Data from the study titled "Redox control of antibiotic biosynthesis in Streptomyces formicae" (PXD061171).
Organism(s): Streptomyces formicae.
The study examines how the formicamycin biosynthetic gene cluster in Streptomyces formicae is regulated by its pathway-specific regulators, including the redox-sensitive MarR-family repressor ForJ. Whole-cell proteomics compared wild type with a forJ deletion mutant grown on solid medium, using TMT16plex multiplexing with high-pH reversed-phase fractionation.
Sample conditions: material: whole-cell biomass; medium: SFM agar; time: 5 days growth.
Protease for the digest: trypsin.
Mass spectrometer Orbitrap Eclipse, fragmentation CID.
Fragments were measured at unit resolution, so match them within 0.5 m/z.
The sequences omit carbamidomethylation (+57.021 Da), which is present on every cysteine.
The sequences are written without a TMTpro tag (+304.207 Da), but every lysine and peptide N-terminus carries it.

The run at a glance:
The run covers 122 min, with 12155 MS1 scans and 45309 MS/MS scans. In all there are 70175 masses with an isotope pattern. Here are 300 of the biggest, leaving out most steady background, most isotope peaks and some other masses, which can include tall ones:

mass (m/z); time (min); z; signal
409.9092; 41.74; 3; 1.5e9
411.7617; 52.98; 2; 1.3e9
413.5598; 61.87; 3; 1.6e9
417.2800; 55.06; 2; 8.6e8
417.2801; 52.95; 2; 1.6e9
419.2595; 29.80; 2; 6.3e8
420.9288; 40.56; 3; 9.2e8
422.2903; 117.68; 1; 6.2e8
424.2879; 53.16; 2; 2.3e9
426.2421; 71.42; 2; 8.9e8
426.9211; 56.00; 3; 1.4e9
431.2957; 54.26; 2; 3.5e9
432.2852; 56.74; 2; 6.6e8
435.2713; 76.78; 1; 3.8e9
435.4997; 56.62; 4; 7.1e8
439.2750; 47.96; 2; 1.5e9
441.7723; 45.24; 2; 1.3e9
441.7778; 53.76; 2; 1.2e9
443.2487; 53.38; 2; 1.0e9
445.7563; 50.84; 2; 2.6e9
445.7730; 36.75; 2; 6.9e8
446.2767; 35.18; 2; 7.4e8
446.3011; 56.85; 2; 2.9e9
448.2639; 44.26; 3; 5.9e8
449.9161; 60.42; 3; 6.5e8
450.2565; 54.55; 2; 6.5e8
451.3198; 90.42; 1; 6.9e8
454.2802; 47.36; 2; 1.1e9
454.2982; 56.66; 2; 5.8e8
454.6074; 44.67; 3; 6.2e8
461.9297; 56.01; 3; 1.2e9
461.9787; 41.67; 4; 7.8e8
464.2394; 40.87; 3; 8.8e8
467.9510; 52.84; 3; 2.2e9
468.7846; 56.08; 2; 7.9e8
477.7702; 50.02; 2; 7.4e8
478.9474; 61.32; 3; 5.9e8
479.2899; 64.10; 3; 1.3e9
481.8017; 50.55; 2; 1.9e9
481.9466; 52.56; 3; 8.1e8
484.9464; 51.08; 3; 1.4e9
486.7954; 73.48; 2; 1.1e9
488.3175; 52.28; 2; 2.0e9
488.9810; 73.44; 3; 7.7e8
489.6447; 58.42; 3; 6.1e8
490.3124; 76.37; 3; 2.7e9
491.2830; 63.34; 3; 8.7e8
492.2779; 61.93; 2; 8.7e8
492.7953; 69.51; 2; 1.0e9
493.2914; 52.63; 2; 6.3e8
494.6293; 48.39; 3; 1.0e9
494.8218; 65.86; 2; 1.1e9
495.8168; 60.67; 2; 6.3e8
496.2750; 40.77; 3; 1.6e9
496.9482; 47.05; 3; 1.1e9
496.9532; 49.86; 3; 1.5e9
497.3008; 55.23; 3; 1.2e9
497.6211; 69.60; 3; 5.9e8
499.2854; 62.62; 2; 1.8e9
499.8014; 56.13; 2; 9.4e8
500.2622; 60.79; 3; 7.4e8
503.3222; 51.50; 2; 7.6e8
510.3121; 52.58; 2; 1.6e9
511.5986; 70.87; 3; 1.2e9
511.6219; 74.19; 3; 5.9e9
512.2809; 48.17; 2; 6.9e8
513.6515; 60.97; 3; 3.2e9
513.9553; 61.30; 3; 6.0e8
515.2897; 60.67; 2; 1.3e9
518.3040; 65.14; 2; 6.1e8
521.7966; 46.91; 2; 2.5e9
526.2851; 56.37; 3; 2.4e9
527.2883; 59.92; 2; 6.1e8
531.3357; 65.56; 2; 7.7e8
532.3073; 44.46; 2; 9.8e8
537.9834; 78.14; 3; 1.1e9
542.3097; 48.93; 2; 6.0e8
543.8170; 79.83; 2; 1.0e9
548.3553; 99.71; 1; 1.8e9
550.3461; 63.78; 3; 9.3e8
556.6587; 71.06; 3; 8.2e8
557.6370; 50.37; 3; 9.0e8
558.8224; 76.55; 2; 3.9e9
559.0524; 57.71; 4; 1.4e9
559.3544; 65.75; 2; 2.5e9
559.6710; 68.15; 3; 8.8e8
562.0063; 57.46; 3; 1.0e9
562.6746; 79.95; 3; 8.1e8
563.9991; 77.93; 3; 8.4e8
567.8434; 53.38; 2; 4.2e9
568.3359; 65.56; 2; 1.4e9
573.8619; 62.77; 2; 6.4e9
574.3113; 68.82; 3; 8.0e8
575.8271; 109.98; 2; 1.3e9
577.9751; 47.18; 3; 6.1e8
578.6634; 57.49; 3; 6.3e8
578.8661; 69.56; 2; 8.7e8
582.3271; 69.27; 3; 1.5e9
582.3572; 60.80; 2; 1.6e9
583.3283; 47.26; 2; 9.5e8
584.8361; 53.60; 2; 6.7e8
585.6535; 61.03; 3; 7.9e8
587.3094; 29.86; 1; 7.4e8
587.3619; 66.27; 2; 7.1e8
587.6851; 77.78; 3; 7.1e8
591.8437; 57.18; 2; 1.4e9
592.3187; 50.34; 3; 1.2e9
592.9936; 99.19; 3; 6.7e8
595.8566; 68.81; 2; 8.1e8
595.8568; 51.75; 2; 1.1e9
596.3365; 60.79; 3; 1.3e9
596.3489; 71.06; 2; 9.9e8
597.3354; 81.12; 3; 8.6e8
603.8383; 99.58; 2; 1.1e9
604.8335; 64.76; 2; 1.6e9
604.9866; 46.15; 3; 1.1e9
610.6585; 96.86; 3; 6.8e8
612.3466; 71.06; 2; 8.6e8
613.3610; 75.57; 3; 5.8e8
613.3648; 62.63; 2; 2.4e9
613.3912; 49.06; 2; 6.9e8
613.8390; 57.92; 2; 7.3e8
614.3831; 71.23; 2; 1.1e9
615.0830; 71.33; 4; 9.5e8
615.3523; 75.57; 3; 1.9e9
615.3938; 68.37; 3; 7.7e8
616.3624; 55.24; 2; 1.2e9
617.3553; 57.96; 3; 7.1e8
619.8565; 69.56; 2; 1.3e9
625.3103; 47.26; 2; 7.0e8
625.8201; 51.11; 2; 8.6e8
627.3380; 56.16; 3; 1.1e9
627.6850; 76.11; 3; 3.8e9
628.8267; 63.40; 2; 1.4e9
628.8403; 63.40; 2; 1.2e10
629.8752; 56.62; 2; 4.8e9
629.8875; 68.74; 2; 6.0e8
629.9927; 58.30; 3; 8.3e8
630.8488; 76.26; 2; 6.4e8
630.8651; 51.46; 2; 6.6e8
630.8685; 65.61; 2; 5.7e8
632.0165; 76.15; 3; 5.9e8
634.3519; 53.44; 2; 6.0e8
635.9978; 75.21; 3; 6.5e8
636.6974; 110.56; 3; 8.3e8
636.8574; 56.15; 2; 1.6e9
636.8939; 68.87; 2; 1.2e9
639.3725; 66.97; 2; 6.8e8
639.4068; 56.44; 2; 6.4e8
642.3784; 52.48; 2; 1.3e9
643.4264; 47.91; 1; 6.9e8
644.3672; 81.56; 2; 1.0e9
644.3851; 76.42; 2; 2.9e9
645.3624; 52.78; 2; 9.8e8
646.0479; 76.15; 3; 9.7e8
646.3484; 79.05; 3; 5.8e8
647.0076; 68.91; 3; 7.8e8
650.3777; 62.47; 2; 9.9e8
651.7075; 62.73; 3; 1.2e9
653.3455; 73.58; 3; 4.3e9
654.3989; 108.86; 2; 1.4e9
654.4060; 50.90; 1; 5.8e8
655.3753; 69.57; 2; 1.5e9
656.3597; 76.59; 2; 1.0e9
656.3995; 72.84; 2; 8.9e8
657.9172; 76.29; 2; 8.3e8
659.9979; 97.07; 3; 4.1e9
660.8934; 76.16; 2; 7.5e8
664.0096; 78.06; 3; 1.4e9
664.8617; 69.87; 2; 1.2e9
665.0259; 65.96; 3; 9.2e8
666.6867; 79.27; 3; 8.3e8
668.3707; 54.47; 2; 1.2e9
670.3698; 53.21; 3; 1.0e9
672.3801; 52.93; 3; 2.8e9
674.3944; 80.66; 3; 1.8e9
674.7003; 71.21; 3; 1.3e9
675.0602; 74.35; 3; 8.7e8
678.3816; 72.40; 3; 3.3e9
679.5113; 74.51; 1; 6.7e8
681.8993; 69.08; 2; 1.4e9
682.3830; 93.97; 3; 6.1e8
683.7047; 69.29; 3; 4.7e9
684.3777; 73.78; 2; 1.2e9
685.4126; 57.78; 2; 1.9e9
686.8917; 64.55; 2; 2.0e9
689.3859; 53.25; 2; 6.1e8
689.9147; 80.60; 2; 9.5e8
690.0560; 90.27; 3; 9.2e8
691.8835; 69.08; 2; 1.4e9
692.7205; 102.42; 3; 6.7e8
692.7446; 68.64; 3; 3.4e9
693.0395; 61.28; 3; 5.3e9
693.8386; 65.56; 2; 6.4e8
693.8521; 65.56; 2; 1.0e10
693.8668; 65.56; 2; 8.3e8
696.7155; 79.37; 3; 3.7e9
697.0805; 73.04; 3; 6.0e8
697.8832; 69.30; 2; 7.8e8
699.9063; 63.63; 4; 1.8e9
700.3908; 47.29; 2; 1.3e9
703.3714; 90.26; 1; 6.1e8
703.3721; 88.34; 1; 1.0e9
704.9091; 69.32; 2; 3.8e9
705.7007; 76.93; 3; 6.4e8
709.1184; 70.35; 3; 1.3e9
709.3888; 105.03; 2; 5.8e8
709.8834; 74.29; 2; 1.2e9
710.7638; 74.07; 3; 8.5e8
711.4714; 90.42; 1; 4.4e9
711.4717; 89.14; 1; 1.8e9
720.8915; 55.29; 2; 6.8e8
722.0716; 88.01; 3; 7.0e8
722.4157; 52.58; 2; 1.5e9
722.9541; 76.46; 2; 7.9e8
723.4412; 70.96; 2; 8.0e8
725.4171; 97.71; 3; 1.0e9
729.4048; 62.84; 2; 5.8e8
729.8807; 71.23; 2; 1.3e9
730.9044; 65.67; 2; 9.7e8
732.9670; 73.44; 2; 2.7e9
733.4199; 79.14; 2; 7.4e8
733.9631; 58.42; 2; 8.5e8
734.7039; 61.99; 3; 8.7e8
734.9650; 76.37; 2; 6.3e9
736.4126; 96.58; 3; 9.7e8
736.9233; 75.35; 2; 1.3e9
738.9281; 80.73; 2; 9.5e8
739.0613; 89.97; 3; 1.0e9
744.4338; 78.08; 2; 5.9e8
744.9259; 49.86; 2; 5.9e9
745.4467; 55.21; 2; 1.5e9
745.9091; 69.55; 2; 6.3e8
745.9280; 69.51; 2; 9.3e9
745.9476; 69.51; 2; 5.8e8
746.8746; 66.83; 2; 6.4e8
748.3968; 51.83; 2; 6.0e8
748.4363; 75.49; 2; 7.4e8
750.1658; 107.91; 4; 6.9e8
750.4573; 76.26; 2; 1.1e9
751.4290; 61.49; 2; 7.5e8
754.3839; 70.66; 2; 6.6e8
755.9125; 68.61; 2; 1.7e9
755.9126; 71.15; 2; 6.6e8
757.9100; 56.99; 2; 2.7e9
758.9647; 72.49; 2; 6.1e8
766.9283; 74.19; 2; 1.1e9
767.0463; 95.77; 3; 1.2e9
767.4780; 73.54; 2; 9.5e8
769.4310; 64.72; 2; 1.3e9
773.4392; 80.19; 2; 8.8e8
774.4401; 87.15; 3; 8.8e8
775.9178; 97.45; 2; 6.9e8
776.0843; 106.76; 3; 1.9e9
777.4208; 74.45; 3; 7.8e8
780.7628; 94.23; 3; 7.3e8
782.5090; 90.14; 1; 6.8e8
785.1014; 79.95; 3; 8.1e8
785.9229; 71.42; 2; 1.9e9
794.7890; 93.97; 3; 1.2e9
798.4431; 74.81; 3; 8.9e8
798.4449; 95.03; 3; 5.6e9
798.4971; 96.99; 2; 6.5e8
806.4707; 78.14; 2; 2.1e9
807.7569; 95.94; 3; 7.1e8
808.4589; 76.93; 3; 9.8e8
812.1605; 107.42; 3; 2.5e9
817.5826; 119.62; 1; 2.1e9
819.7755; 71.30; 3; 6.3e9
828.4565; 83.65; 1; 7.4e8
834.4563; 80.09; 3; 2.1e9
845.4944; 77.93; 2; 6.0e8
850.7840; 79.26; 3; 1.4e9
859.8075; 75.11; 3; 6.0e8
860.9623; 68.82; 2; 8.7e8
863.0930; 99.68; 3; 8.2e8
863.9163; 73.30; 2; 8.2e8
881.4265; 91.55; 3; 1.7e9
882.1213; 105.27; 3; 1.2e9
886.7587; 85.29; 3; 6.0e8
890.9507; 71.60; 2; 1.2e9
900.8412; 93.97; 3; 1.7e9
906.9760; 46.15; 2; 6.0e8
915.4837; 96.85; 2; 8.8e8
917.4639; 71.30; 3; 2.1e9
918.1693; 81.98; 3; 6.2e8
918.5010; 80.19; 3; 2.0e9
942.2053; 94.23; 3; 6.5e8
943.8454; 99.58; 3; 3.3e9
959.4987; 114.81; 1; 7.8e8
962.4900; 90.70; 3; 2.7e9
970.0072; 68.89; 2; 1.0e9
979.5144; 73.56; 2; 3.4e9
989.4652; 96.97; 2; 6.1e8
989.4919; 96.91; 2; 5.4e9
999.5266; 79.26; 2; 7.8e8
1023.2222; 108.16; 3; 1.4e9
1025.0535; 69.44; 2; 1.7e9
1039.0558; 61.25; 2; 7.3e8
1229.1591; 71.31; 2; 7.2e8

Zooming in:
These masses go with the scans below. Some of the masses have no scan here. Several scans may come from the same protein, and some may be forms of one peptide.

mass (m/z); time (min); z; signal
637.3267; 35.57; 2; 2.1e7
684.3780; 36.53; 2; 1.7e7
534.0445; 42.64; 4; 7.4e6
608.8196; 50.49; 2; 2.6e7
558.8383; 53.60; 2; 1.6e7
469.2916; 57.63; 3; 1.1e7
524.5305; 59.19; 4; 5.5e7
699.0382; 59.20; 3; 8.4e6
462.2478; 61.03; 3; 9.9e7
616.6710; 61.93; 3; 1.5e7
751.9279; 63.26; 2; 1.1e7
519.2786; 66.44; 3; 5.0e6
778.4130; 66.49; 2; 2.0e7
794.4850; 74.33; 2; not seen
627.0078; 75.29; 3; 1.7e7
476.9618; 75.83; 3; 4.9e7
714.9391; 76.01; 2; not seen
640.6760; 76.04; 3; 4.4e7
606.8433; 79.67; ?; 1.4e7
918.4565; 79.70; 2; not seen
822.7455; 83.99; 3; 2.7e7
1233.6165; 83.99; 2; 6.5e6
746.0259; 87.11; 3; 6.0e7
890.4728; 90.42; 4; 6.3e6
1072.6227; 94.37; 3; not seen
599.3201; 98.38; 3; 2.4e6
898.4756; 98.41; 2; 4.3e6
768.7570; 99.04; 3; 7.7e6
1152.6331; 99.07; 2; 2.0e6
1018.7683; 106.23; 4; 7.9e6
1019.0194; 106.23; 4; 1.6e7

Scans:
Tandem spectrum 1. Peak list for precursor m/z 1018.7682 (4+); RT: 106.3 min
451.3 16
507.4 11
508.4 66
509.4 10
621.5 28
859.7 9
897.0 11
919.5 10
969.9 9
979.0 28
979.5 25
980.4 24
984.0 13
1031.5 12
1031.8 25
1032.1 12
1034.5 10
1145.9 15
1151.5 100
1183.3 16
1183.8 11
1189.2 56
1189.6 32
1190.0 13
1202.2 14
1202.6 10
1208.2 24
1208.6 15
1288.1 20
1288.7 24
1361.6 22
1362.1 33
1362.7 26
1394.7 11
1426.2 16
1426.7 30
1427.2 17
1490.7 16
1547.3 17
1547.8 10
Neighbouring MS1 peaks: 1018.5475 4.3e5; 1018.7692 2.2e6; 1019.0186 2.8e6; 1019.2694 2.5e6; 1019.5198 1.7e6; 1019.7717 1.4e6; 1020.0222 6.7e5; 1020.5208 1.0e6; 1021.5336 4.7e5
What it could be:
- DTIDGLDGMGDYLTNAADKFEQIDDELGK	90%
Source protein: ESAT-6-like protein (KY5_4649, A0A291QDU2)
Peak identities: 451.3 (y1); 508.4 (y2); 509.4 (y2 iso1); 621.5 (y3); 919.5 (b6); 969.9 (b16-H2O++); 979.0 (b16++); 1034.5 (b7); 1151.5 (y15++); 1288.1 (b19++); 1362.1 (b20++); 1394.7 (b11); 1426.7 (b21++); 1490.7 (b22++)

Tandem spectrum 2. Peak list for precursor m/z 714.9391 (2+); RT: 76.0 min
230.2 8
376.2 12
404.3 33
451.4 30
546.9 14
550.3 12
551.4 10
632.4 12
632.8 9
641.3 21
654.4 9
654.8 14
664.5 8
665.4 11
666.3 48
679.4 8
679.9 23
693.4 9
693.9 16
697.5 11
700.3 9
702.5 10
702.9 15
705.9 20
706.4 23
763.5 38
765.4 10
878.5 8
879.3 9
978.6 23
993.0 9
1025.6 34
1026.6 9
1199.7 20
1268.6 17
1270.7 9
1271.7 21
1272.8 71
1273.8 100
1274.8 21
What it could be:
- VFDVNVK	99%
Source protein: Alpha-1,2-mannosidase (KY5_6162c, A0A291QH95)
Peak identities: 376.2 (a1); 404.3 (b1); 451.4 (y1); 550.3 (y2); 551.4 (b2); 664.5 (y3); 666.3 (b3); 705.9 (prec-H2O++); 763.5 (y4); 765.4 (b4); 878.5 (y5); 978.6 (b6); 1025.6 (y6); 1026.6 (y6 iso1)

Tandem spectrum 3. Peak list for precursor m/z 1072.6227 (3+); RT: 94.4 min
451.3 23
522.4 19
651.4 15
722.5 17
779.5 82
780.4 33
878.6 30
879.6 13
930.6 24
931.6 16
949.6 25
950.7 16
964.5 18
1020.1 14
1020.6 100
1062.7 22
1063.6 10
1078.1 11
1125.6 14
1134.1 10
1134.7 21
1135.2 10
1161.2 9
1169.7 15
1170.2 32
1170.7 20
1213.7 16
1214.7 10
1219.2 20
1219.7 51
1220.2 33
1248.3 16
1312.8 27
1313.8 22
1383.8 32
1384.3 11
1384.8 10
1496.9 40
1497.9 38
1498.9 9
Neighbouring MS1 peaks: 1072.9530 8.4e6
What it could be:
- GIVLNEPSVVAINTNTGGILAVGAEAK	99%
Source protein: Cell shape-determining protein MreB (mreB, A0A291Q8E6)
Peak identities: 451.3 (y1); 522.4 (y2); 651.4 (y3); 722.5 (y4); 779.5 (y5); 780.4 (y5 iso1); 878.6 (y6); 879.6 (y6 iso1); 930.6 (b6); 949.6 (y7); 950.7 (y7 iso1); 964.5 (b16++); 1062.7 (y8); 1063.6 (y8 iso1); 1078.1 (b19++); 1125.6 (b20-H2O++ or b20-NH3++); 1134.1 (b20++); 1170.2 (b21++); 1213.7 (b9); 1214.7 (b9 iso1); 1219.7 (b22++); 1312.8 (b10); 1313.8 (b10 iso1); 1496.9 (b12); 1497.9 (b12 iso1)

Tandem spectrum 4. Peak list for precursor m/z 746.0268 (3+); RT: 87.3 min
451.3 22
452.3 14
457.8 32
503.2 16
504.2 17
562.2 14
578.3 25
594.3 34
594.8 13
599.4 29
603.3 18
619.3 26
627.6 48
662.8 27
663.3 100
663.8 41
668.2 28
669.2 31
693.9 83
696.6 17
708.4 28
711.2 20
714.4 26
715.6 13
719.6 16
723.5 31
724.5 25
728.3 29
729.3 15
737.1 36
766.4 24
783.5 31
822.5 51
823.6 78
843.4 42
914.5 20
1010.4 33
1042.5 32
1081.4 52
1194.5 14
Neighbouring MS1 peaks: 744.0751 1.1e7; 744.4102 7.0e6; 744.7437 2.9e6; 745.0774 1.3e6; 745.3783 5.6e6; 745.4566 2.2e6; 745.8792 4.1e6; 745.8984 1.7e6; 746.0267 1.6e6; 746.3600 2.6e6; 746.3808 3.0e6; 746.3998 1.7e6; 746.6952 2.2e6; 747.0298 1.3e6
What it could be:
- FFDEAQLADEFGHSYR	99%
Source protein: Putative membrane protein (KY5_2179c, A0A291Q6T7)
Peak identities: 562.2 (y4); 578.3 (b7++); 599.4 (b2); 619.3 (y5); 714.4 (b3); 715.6 (b3 iso1); 766.4 (y6); 843.4 (b4); 914.5 (b5); 1010.4 (y8); 1042.5 (b6); 1081.4 (y9); 1194.5 (y10)

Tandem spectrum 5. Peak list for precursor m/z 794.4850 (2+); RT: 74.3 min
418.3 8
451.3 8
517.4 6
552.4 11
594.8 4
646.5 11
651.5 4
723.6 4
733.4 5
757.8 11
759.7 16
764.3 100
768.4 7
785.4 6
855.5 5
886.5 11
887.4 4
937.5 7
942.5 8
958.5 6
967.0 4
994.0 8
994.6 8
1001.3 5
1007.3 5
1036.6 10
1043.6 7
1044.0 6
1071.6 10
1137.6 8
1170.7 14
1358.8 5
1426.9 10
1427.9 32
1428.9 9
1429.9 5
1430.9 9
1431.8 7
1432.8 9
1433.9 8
What it could be:
- LVESGFVTK	99%
Source protein: ESAT-6-like protein (KY5_4649, A0A291QDU2)
Peak identities: 418.3 (b1); 451.3 (y1); 517.4 (b2); 552.4 (y2); 646.5 (b3); 651.5 (y3); 733.4 (b4); 785.4 (prec-H2O++); 855.5 (y5); 937.5 (b6); 942.5 (y6); 1036.6 (b7); 1071.6 (y7); 1137.6 (b8); 1170.7 (y8)

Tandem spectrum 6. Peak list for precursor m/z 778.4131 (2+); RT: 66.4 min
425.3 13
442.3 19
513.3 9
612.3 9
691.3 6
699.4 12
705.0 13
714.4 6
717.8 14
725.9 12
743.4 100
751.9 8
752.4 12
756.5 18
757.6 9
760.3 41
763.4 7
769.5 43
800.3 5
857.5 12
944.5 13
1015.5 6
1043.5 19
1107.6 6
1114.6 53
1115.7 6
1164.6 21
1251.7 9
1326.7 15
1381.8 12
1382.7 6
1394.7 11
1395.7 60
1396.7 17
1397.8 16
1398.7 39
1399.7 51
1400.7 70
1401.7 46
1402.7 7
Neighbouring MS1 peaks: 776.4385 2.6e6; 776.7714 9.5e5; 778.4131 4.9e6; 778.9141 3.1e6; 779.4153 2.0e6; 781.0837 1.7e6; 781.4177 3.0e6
What it could be:
- SGYSTGWAPGLR	99%
Source protein: Sulfotransferase (KY5_0676, A0A291Q2K0)
Peak identities: 425.3 (y4-NH3); 442.3 (y4); 513.3 (y5); 612.3 (b3); 699.4 (b4 or y6); 756.5 (y7); 757.6 (y7 iso1); 769.5 (prec-H2O++); 800.3 (b5); 857.5 (y8 or b6); 944.5 (y9); 1015.5 (a7); 1043.5 (b7); 1107.6 (y10); 1114.6 (b8); 1115.7 (b8 iso1); 1164.6 (y11); 1381.8 (b11); 1382.7 (b11 iso1)

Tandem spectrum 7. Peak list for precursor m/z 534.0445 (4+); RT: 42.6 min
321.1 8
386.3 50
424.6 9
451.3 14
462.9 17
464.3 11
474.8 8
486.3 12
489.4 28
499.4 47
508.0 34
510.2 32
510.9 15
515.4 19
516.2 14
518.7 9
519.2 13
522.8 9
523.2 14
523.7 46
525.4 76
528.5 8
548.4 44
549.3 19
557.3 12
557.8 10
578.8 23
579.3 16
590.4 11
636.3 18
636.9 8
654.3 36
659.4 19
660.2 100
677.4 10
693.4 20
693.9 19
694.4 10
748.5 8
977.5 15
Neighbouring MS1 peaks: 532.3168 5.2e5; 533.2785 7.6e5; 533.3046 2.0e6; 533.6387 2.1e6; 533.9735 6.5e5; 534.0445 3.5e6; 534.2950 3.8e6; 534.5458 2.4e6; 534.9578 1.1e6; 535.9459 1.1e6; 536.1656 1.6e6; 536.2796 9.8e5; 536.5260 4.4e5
What it could be:
- ALTSANDHAERDPK	99%
Source protein: Alpha-1,2-mannosidase (KY5_6162c, A0A291QH95)
Peak identities: 386.3 (y7+++); 451.3 (y1); 462.9 (y9+++); 474.8 (y5++); 489.4 (b2 or b7++); 510.2 (y6++); 515.4 (y11+++); 548.4 (y2); 549.3 (y2 iso1); 557.8 (b8++); 578.8 (y7++); 590.4 (b3); 636.3 (y8++); 659.4 (b4-H2O); 677.4 (b4); 693.4 (y9++); 748.5 (b5); 977.5 (b7)

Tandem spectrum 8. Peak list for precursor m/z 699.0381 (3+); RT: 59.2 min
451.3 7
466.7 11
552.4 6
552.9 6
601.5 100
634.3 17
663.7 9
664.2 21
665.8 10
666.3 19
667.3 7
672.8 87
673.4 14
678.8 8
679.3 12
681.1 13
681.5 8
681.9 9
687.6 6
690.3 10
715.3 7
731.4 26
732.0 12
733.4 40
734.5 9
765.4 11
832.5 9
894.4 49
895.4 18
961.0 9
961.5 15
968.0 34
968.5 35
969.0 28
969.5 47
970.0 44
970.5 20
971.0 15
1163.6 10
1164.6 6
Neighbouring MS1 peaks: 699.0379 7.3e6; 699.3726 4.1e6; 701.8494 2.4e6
What it could be:
- SLEAARPGDEVPHWAR	90%
Source protein: Putative membrane protein (KY5_2179c, A0A291Q6T7)
Peak identities: 466.7 (b6++); 552.4 (y4-NH3); 601.5 (b9++); 634.3 (b3); 665.8 (b10++); 666.3 (y5); 667.3 (y5 iso1); 715.3 (b11++); 731.4 (y13++); 765.4 (y6); 832.5 (b13++); 894.4 (y7); 895.4 (y7 iso1); 961.5 (b15++); 1163.6 (y10); 1164.6 (y10 iso1)

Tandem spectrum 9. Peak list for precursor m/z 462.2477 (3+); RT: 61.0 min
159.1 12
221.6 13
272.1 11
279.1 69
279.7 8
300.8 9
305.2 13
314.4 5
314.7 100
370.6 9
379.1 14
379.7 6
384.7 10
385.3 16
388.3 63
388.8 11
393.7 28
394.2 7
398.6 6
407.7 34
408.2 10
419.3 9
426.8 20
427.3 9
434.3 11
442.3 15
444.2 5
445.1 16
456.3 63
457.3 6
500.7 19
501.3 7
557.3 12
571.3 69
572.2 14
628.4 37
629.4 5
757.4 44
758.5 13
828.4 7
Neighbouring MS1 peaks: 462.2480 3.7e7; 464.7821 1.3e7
What it could be:
- HDAWDALPR	99%
Source protein: Beta-ketoadipate enol-lactone hydrolase (KY5_5085, A0A291QF68)
Peak identities: 159.1 (Imm-W); 221.6 (b1++); 272.1 (y2); 279.1 (b2++); 314.7 (b3++); 379.1 (y6++); 385.3 (y3); 398.6 (b4-H2O++); 407.7 (b4++); 442.3 (b1); 456.3 (y4); 457.3 (y4 iso1); 500.7 (b6++); 557.3 (b2 or b7++); 571.3 (y5); 572.2 (y5 iso1); 628.4 (b3); 629.4 (b3 iso1); 757.4 (y6); 758.5 (y6 iso1); 828.4 (y7)

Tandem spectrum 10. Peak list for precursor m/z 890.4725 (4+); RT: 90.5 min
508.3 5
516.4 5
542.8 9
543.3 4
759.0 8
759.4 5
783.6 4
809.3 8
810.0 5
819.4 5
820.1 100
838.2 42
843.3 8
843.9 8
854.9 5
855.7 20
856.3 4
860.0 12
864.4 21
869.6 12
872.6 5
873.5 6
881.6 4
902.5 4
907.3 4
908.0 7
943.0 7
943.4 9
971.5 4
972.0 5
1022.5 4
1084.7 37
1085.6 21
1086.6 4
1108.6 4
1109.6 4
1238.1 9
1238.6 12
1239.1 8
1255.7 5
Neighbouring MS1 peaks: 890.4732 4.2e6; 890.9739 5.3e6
What it could be:
- AQDYVNLFDDEAAGAGTKPGFFQGK	99%
Source protein: Alpha-1,2-mannosidase (KY5_6162c, A0A291QH95)
Peak identities: 508.3 (y2); 542.8 (y7++); 759.0 (y8++); 783.6 (y4); 809.3 (y9++); 838.2 (y10++); 843.3 (b12++); 855.7 (y19+++); 864.4 (b5-NH3); 873.5 (y11++); 881.6 (b5); 907.3 (b14++); 943.4 (b15++); 971.5 (b16++); 1084.7 (y7); 1085.6 (y7 iso1); 1108.6 (b7); 1109.6 (b7 iso1); 1238.1 (b18++); 1255.7 (b8)

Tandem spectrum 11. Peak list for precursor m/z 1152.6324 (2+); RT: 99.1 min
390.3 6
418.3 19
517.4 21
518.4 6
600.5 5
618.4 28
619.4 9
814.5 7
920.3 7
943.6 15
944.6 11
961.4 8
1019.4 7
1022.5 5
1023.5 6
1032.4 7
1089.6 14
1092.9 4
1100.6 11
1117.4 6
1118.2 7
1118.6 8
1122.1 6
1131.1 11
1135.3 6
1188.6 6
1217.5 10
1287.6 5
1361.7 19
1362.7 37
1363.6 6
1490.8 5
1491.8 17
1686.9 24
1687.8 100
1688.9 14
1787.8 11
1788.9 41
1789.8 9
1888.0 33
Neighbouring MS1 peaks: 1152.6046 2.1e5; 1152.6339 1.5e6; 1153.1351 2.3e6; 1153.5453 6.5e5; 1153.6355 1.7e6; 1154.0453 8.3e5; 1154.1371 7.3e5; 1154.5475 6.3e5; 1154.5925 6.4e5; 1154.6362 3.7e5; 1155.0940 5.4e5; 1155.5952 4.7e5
What it could be:
- LVTPVEPLETATTWTWR	90%
Source protein: Aldose epimerase family protein (KY5_4252, A0A291QBU5)
Peak identities: 390.3 (a1); 418.3 (b1); 517.4 (b2); 518.4 (b2 iso1); 600.5 (b3-H2O); 618.4 (b3); 619.4 (b3 iso1); 814.5 (b5); 943.6 (b6); 944.6 (b6 iso1); 1023.5 (b7-NH3); 1361.7 (y11); 1490.8 (y12); 1686.9 (y14); 1787.8 (y15)

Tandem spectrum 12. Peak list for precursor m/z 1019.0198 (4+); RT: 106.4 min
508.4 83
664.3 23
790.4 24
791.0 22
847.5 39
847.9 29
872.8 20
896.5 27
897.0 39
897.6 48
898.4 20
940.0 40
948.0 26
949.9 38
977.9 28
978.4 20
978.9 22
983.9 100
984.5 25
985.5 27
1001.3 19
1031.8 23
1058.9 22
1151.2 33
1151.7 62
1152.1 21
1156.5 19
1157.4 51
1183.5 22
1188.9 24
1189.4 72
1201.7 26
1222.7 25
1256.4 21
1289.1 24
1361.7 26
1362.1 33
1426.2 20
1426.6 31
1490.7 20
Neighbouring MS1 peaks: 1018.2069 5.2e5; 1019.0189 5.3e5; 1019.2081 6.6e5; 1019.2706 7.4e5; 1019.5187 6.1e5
What it could be:
- DTIDGLDGMGDYLTNAADKFEQIDDELGK via the M+1 peak	85%
Source protein: ESAT-6-like protein (KY5_4649, A0A291QDU2)
Peak identities: 508.4 (y2); 1058.9 (y13++); 1151.2 (y15++); 1201.7 (y16++); 1222.7 (b9); 1362.1 (b20++); 1426.6 (b21++); 1490.7 (b22++)

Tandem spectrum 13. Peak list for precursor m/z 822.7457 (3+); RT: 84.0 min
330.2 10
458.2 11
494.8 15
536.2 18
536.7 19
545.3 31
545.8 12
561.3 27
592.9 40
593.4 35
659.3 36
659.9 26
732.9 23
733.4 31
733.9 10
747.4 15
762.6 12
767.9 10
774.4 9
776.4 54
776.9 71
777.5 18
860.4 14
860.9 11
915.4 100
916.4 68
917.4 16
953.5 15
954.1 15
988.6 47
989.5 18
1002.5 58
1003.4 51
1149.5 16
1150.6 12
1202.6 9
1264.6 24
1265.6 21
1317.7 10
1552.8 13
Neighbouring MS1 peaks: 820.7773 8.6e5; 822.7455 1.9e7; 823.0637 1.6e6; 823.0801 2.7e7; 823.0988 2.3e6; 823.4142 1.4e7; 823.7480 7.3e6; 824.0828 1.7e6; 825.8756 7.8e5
What it could be:
- NLGGQDVTLDFSPAWQEER	90%
Source protein: Aldose epimerase family protein (KY5_4252, A0A291QBU5)
Peak identities: 458.2 (y7++); 494.8 (b7++); 545.3 (b8++); 561.3 (y4); 592.9 (b9-H2O++); 659.3 (b10++); 733.4 (b11++); 747.4 (y5); 774.4 (b5); 776.4 (b12++); 860.4 (b14++); 915.4 (y7); 916.4 (y7 iso1); 953.5 (b15++); 988.6 (b7); 989.5 (b7 iso1); 1002.5 (y8); 1149.5 (y9); 1150.6 (y9 iso1); 1202.6 (b9); 1264.6 (y10); 1265.6 (y10 iso1); 1317.7 (b10)

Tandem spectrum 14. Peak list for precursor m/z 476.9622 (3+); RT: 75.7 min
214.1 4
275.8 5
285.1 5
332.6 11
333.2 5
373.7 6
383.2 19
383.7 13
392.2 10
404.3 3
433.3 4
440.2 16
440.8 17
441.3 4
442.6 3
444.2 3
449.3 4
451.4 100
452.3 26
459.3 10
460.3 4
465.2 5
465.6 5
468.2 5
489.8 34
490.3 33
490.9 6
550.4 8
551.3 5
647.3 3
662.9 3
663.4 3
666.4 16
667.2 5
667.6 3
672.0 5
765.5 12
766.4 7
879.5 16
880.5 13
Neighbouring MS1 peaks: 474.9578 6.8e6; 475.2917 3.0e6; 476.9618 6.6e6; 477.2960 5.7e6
Same neutral mass as scan 2, at another charge and at about the same time. Shared peaks include scan 2's b1, b3, b4, y1 and y2.
What it could be:
- VFDVNVK	99%
Source protein: Alpha-1,2-mannosidase (KY5_6162c, A0A291QH95)
Peak identities: 275.8 (y2++); 332.6 (y3++); 383.2 (b4++); 404.3 (b1); 433.3 (y1-H2O); 440.2 (b5++ or y5++); 451.4 (y1); 452.3 (y1 iso1); 489.8 (b6++); 550.4 (y2); 666.4 (b3); 667.2 (b3 iso1); 765.5 (b4); 766.4 (b4 iso1); 879.5 (b5)

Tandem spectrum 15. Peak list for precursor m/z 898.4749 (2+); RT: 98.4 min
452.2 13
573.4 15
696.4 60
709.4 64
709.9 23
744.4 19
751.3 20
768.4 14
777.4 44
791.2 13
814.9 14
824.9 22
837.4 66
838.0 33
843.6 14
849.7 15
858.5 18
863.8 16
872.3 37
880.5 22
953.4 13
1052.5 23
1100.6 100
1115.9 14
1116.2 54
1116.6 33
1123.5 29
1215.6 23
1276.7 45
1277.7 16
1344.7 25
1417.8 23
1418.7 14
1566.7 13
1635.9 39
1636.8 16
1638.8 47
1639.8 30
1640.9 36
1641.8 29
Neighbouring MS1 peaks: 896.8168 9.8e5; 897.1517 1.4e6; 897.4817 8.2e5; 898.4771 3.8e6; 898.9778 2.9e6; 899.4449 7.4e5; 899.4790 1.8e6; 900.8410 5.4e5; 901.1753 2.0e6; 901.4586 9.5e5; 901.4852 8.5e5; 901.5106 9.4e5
What it could be:
- FEDAWVAWNVVR	99%
Source protein: Putative integral-membrane protein (KY5_3113, A0A291Q8U0)
Peak identities: 452.2 (b1); 696.4 (b3); 744.4 (y6); 843.6 (y7); 953.4 (b5); 1052.5 (b6); 1100.6 (y9); 1123.5 (b7); 1215.6 (y10); 1344.7 (y11)

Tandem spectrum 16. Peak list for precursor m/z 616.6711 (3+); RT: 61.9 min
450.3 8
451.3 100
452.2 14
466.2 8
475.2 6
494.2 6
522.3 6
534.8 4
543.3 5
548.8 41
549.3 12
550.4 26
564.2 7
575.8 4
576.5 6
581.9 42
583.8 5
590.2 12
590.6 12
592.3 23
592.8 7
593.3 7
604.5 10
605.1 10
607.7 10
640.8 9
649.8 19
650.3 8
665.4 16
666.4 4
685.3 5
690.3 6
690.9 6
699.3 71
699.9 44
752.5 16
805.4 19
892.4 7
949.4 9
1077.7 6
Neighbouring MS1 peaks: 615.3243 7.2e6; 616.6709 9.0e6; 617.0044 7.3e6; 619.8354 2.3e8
What it could be:
- ENGTVSGFSDVK	99%
Source protein: Alpha-1,2-mannosidase (KY5_6162c, A0A291QH95)
Peak identities: 450.3 (y5++); 451.3 (y1); 452.2 (y1 iso1); 466.2 (b7-H2O++); 475.2 (b7++); 522.3 (y7++); 548.8 (b8++); 550.4 (y2); 592.3 (b9++); 640.8 (b10-H2O++); 649.8 (b10++); 665.4 (y3); 666.4 (y3 iso1); 690.3 (b11-H2O++); 699.3 (b11++); 752.5 (y4); 805.4 (b5); 892.4 (b6); 949.4 (b7)

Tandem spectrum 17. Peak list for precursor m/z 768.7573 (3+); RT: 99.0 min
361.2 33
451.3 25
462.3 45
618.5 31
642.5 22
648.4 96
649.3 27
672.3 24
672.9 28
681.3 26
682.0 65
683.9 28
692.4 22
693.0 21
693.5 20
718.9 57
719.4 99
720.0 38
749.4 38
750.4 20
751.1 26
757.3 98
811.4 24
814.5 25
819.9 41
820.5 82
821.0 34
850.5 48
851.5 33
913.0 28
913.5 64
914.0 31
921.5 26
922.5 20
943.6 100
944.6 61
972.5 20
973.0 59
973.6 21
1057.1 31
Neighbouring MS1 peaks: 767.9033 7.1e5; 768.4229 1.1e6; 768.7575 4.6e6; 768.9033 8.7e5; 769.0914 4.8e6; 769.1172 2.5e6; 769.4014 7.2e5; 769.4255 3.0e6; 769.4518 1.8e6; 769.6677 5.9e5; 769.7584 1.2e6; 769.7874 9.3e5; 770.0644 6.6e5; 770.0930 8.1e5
The same neutral mass as scan 11, in a different charge state and at about the same time. The peaks in common include scan 11's b3, b5 and b6.
What it could be:
- LVTPVEPLETATTWTWR	99%
Source protein: Aldose epimerase family protein (KY5_4252, A0A291QBU5)
Peak identities: 361.2 (y2); 462.3 (y3); 618.5 (b3); 648.4 (y4); 649.3 (y4 iso1); 672.3 (y11-H2O++); 681.3 (y11++); 692.4 (b10++); 749.4 (y5); 750.4 (y5 iso1); 814.5 (b5); 819.9 (b13-H2O++); 850.5 (y6); 851.5 (y6 iso1); 913.0 (b14-H2O++); 921.5 (y7); 943.6 (b6); 944.6 (b6 iso1); 973.0 (b15++)

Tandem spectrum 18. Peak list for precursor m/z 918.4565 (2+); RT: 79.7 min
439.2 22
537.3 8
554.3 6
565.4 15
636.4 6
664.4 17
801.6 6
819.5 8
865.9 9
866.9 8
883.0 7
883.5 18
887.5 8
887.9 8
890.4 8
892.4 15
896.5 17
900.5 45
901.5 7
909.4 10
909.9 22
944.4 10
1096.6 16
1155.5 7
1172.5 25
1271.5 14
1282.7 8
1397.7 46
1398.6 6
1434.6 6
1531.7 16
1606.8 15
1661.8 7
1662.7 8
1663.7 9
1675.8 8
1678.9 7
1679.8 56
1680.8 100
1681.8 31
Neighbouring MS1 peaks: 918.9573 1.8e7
What it could be:
- PYVNNGFWDTYR	99%
Source protein: Alpha-1,2-mannosidase (KY5_6162c, A0A291QH95)
Peak identities: 439.2 (y3); 554.3 (y4); 565.4 (b2); 636.4 (a3); 664.4 (b3); 887.5 (y6); 892.4 (b5); 909.4 (prec-H2O++); 944.4 (y7); 1096.6 (b7); 1155.5 (y9-NH3); 1172.5 (y9); 1271.5 (y10); 1282.7 (b8); 1397.7 (b9); 1398.6 (b9 iso1); 1434.6 (y11); 1661.8 (b11); 1662.7 (b11 iso1)

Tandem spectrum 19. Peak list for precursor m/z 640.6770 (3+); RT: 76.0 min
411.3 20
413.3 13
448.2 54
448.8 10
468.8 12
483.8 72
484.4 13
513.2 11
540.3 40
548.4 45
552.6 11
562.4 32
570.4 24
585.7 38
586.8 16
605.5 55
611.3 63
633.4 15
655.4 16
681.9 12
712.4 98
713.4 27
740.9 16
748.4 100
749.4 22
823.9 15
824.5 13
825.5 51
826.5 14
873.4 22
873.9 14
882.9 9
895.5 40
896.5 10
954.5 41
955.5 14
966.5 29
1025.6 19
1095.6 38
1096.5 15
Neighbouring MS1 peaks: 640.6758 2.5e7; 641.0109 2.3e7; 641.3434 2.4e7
What it could be:
- TGVADFAELTAEHVR	99%
Source protein: Sulfotransferase (KY5_0676, A0A291Q2K0)
Peak identities: 411.3 (y3); 413.3 (y7++); 468.8 (y8-H2O++); 483.8 (b7++); 513.2 (y9++); 540.3 (y4); 548.4 (b8++); 562.4 (b3); 611.3 (y5); 633.4 (b4); 655.4 (b10++); 681.9 (b11-H2O++); 712.4 (y6); 713.4 (y6 iso1); 748.4 (b5); 749.4 (b5 iso1); 823.9 (b13++); 825.5 (y7); 826.5 (y7 iso1); 873.4 (b14++); 895.5 (b6); 896.5 (b6 iso1); 954.5 (y8); 955.5 (y8 iso1); 966.5 (b7); 1025.6 (y9); 1095.6 (b8); 1096.5 (b8 iso1)

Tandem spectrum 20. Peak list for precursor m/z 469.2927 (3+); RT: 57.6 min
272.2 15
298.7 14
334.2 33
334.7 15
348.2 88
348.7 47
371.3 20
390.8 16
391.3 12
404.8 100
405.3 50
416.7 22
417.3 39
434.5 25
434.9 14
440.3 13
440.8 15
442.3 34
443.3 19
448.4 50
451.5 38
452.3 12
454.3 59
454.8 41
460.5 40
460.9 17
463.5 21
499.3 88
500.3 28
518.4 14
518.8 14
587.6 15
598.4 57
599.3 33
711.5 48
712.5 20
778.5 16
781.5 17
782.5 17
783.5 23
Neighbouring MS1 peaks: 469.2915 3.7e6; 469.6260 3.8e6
What it could be:
- HGPVLVQVPR	99%
Source protein: Probable replication restart protein PriA (priA, A0A291Q3T6)
Peak identities: 272.2 (y2); 298.7 (b3++); 348.2 (b4++); 371.3 (y3); 404.8 (b5++); 442.3 (b1); 454.3 (y8++ or b6++); 463.5 (prec-H2O+++); 499.3 (y4 or b2); 518.4 (b7++); 598.4 (y5); 711.5 (y6); 712.5 (y6 iso1)

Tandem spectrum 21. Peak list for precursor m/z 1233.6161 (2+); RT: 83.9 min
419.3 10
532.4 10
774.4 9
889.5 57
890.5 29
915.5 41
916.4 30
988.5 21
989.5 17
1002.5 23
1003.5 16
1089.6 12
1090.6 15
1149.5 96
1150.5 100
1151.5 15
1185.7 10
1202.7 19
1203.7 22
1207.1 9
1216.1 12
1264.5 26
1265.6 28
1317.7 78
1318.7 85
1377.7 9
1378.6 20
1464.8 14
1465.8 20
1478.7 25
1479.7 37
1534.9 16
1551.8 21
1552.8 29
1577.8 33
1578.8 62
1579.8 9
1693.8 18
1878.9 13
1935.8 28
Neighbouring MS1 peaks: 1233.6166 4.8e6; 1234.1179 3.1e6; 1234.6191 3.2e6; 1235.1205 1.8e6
The same neutral mass as scan 13, in a different charge state and at about the same time. Shared peaks include scan 13's b5, b7, b9, b10, y7, y8, y9 and y10.
What it could be:
- NLGGQDVTLDFSPAWQEER	99%
Source protein: Aldose epimerase family protein (KY5_4252, A0A291QBU5)
Peak identities: 419.3 (b1); 532.4 (b2); 774.4 (b5); 889.5 (b6); 890.5 (b6 iso1); 915.5 (y7); 916.4 (y7 iso1); 988.5 (b7); 1002.5 (y8); 1003.5 (y8 iso1); 1089.6 (b8); 1149.5 (y9); 1185.7 (b9-NH3); 1202.7 (b9); 1264.5 (y10); 1317.7 (b10); 1377.7 (y11); 1464.8 (b11); 1478.7 (y12); 1534.9 (b12-NH3); 1551.8 (b12); 1577.8 (y13)

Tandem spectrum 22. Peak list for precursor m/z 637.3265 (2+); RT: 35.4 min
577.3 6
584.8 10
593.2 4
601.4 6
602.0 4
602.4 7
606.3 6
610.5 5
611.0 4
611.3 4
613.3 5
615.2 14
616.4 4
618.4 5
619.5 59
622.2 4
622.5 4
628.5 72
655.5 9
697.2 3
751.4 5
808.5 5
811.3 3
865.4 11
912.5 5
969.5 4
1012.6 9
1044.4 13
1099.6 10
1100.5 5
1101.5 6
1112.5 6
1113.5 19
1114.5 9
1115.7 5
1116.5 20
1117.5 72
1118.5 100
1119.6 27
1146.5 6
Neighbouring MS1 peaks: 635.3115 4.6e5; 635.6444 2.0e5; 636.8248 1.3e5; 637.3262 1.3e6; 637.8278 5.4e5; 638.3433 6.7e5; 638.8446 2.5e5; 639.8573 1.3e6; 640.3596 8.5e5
What it could be:
- GTNSSGGFSR	99%
Source protein: Alpha-1,2-mannosidase (KY5_6162c, A0A291QH95)
Peak identities: 577.3 (b3); 593.2 (y6-NH3); 610.5 (y6); 628.5 (prec-H2O++); 697.2 (y7); 751.4 (b5); 808.5 (b6); 811.3 (y8); 865.4 (b7); 912.5 (y9); 1012.6 (b8); 1099.6 (b9); 1100.5 (b9 iso1)

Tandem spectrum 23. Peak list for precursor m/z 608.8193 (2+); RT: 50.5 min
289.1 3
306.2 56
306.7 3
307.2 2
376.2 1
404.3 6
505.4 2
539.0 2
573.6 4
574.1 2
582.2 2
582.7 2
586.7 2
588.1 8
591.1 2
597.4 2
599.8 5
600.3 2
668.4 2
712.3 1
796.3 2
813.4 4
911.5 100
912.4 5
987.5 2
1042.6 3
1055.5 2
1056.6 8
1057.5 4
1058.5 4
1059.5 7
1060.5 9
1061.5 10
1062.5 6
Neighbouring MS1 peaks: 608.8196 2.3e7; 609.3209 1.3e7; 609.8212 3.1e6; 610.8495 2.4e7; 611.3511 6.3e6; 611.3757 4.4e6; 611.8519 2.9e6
What it could be:
- VTYQDMR	99%
Source protein: ESAT-6-like protein (KY5_4649, A0A291QDU2)
Peak identities: 289.1 (y2-NH3); 306.2 (y2); 404.3 (b1); 505.4 (b2); 599.8 (prec-H2O++); 668.4 (b3); 813.4 (y6); 911.5 (b5); 912.4 (b5 iso1); 1042.6 (b6)

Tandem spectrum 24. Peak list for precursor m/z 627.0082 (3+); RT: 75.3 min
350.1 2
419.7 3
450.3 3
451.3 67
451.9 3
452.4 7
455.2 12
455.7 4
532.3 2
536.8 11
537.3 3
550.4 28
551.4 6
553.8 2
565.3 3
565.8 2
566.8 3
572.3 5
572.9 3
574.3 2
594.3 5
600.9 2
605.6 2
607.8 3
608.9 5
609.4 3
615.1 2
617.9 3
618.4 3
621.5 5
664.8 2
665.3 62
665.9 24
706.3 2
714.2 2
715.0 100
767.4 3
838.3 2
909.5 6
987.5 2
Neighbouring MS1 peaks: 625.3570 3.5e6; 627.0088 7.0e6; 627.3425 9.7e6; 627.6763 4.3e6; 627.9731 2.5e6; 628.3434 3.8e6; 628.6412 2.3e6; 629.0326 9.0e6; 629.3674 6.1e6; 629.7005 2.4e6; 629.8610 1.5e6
What it could be:
- FDAEAAYDAAVK	99%
Source protein: Alpha-1,2-mannosidase (KY5_6162c, A0A291QH95)
Peak identities: 451.3 (y1); 455.2 (b6++); 536.8 (b7++); 550.4 (y2); 551.4 (y2 iso1); 594.3 (b8++); 665.3 (b10++); 715.0 (b11++); 767.4 (b4); 838.3 (b5); 909.5 (b6)

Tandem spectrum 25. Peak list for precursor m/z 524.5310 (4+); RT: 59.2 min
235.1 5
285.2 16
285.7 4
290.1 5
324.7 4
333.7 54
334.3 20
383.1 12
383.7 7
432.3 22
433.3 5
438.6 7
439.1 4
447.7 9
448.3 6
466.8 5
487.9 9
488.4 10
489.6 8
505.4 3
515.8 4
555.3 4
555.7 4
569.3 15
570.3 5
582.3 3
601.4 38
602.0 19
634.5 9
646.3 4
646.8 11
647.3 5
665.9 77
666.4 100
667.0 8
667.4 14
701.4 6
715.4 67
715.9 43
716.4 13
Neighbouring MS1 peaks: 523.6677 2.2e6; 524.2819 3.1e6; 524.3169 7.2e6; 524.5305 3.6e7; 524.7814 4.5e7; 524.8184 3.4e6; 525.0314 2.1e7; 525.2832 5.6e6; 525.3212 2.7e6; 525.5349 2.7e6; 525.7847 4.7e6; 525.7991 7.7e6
The same neutral mass as scan 8, at another charge and at about the same time. The peaks in common include scan 8's b3, b6++, b9++, b10++, b11++ and y5.
What it could be:
- SLEAARPGDEVPHWAR	99%
Source protein: Putative membrane protein (KY5_2179c, A0A291Q6T7)
Peak identities: 285.2 (y4++); 333.7 (y5++); 432.3 (y3); 433.3 (y3 iso1); 447.7 (y7++); 466.8 (b6++); 487.9 (y13+++); 569.3 (y4); 570.3 (y4 iso1); 582.3 (y10++); 601.4 (b9++); 634.5 (b3); 665.9 (b10++); 666.4 (y5); 715.4 (b11++)

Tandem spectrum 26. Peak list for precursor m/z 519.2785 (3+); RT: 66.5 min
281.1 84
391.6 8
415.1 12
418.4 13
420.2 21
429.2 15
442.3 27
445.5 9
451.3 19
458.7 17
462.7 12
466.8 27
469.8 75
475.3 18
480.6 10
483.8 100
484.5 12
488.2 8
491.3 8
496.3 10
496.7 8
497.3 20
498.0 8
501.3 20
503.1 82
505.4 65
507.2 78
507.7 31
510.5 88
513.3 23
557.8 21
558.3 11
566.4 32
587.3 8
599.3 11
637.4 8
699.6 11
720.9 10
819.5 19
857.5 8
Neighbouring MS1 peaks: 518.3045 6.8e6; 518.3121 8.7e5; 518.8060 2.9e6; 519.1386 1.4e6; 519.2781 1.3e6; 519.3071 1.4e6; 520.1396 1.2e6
What it could be:
- SGYSTGWAPGLR	90%
Source protein: Sulfotransferase (KY5_0676, A0A291Q2K0)
Peak identities: 429.2 (y8++ or b6++); 442.3 (y4); 496.3 (y5-NH3); 513.3 (y5); 557.8 (b8++); 699.6 (y6 or b4); 857.5 (y8 or b6)

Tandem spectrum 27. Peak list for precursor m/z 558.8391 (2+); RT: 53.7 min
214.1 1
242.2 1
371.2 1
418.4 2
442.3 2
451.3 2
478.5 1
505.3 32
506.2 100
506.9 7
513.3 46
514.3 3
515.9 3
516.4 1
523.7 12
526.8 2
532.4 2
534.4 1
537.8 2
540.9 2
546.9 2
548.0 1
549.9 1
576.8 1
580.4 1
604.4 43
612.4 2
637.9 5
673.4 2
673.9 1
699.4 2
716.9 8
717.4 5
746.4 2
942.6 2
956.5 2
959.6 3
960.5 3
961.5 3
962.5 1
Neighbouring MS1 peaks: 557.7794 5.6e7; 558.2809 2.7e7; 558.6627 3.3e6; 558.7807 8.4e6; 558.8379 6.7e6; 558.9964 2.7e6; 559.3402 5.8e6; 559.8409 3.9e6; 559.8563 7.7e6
What it could be:
- IADPAAVR	65%
- LADPAAVR	10%
Source protein: Putative integral-membrane protein (KY5_3113, A0A291Q8U0), if the peptide is right
Peak identities for the leading candidate: 513.3 (y5); 514.3 (y5 iso1); 604.4 (b3)

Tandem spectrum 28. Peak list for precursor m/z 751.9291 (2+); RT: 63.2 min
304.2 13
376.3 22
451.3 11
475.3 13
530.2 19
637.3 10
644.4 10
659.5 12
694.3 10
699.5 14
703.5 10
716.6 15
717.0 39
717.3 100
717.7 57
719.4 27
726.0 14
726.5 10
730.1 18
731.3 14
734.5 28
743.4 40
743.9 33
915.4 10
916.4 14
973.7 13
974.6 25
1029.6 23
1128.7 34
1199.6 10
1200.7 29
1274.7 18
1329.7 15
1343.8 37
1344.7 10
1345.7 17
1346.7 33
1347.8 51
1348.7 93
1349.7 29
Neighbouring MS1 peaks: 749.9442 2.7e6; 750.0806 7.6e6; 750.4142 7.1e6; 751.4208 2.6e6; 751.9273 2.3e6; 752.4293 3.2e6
What it could be:
- AVLNGTLPEER	90%
Source protein: Beta-hexosaminidase (KY5_6961c, A0A291QJS5)
Peak identities: 304.2 (y2); 376.3 (b1); 475.3 (b2); 530.2 (y4); 915.4 (y8); 973.7 (b7); 1199.6 (b9)

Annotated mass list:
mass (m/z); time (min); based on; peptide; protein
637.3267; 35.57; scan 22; GTNSSGGFSR; Alpha-1,2-mannosidase (A0A291QH95)
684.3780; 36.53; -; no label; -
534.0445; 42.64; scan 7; ALTSANDHAERDPK; Alpha-1,2-mannosidase (A0A291QH95)
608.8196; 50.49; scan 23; VTYQDMR; ESAT-6-like protein (A0A291QDU2)
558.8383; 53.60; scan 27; IADPAAVR (uncertain); Putative integral-membrane protein (A0A291Q8U0), if the peptide is right
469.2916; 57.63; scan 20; HGPVLVQVPR; priA
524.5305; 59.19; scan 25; SLEAARPGDEVPHWAR; Putative membrane protein (A0A291Q6T7)
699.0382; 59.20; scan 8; SLEAARPGDEVPHWAR; Putative membrane protein (A0A291Q6T7)
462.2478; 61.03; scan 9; HDAWDALPR; Beta-ketoadipate enol-lactone hydrolase (A0A291QF68)
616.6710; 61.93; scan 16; ENGTVSGFSDVK; Alpha-1,2-mannosidase (A0A291QH95)
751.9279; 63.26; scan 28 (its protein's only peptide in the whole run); AVLNGTLPEER; Beta-hexosaminidase (A0A291QJS5) (rests on one peptide)
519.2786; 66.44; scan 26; SGYSTGWAPGLR; Sulfotransferase (A0A291Q2K0)
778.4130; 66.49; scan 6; SGYSTGWAPGLR; Sulfotransferase (A0A291Q2K0)
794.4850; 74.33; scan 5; LVESGFVTK; ESAT-6-like protein (A0A291QDU2)
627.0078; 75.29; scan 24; FDAEAAYDAAVK; Alpha-1,2-mannosidase (A0A291QH95)
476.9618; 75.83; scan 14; VFDVNVK; Alpha-1,2-mannosidase (A0A291QH95)
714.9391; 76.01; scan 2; VFDVNVK; Alpha-1,2-mannosidase (A0A291QH95)
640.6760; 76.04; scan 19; TGVADFAELTAEHVR; Sulfotransferase (A0A291Q2K0)
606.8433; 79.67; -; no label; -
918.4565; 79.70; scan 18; PYVNNGFWDTYR; Alpha-1,2-mannosidase (A0A291QH95)
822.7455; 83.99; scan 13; NLGGQDVTLDFSPAWQEER; Aldose epimerase family protein (A0A291QBU5)
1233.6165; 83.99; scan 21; NLGGQDVTLDFSPAWQEER; Aldose epimerase family protein (A0A291QBU5)
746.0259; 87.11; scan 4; FFDEAQLADEFGHSYR; Putative membrane protein (A0A291Q6T7)
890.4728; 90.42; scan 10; AQDYVNLFDDEAAGAGTKPGFFQGK; Alpha-1,2-mannosidase (A0A291QH95)
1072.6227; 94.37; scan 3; GIVLNEPSVVAINTNTGGILAVGAEAK; mreB
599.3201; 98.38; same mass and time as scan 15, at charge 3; FEDAWVAWNVVR; Putative integral-membrane protein (A0A291Q8U0)
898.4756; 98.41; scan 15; FEDAWVAWNVVR; Putative integral-membrane protein (A0A291Q8U0)
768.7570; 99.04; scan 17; LVTPVEPLETATTWTWR; Aldose epimerase family protein (A0A291QBU5)
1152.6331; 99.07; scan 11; LVTPVEPLETATTWTWR; Aldose epimerase family protein (A0A291QBU5)
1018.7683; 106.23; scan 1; DTIDGLDGMGDYLTNAADKFEQIDDELGK; ESAT-6-like protein (A0A291QDU2)
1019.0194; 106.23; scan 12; DTIDGLDGMGDYLTNAADKFEQIDDELGK via the M+1 peak; ESAT-6-like protein (A0A291QDU2)

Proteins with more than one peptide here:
- Scans 1, 5, 12 and 23: 3 peptides of ESAT-6-like protein (KY5_4649, A0A291QDU2). These scans cover residues 7-13, 40-48 and 67-95 of its 99 residues.
- Scans 2, 7, 10, 14, 16, 18, 22 and 24: 7 peptides of Alpha-1,2-mannosidase (KY5_6162c, A0A291QH95). These scans cover residues 127-140, 262-268, 398-407, 551-562, 724-735, 797-808 and 881-905 of its 1274 residues.
- Scans 4, 8 and 25: 2 peptides of Putative membrane protein (KY5_2179c, A0A291Q6T7). These scans cover residues 353-384 of its 481 residues.
- Scans 6, 19 and 26: 2 peptides of Sulfotransferase (KY5_0676, A0A291Q2K0). These scans cover residues 151-162 and 203-217 of its 342 residues.
- Scans 11, 13, 17 and 21: 2 peptides of Aldose epimerase family protein (KY5_4252, A0A291QBU5). These scans cover residues 152-170 and 247-263 of its 265 residues.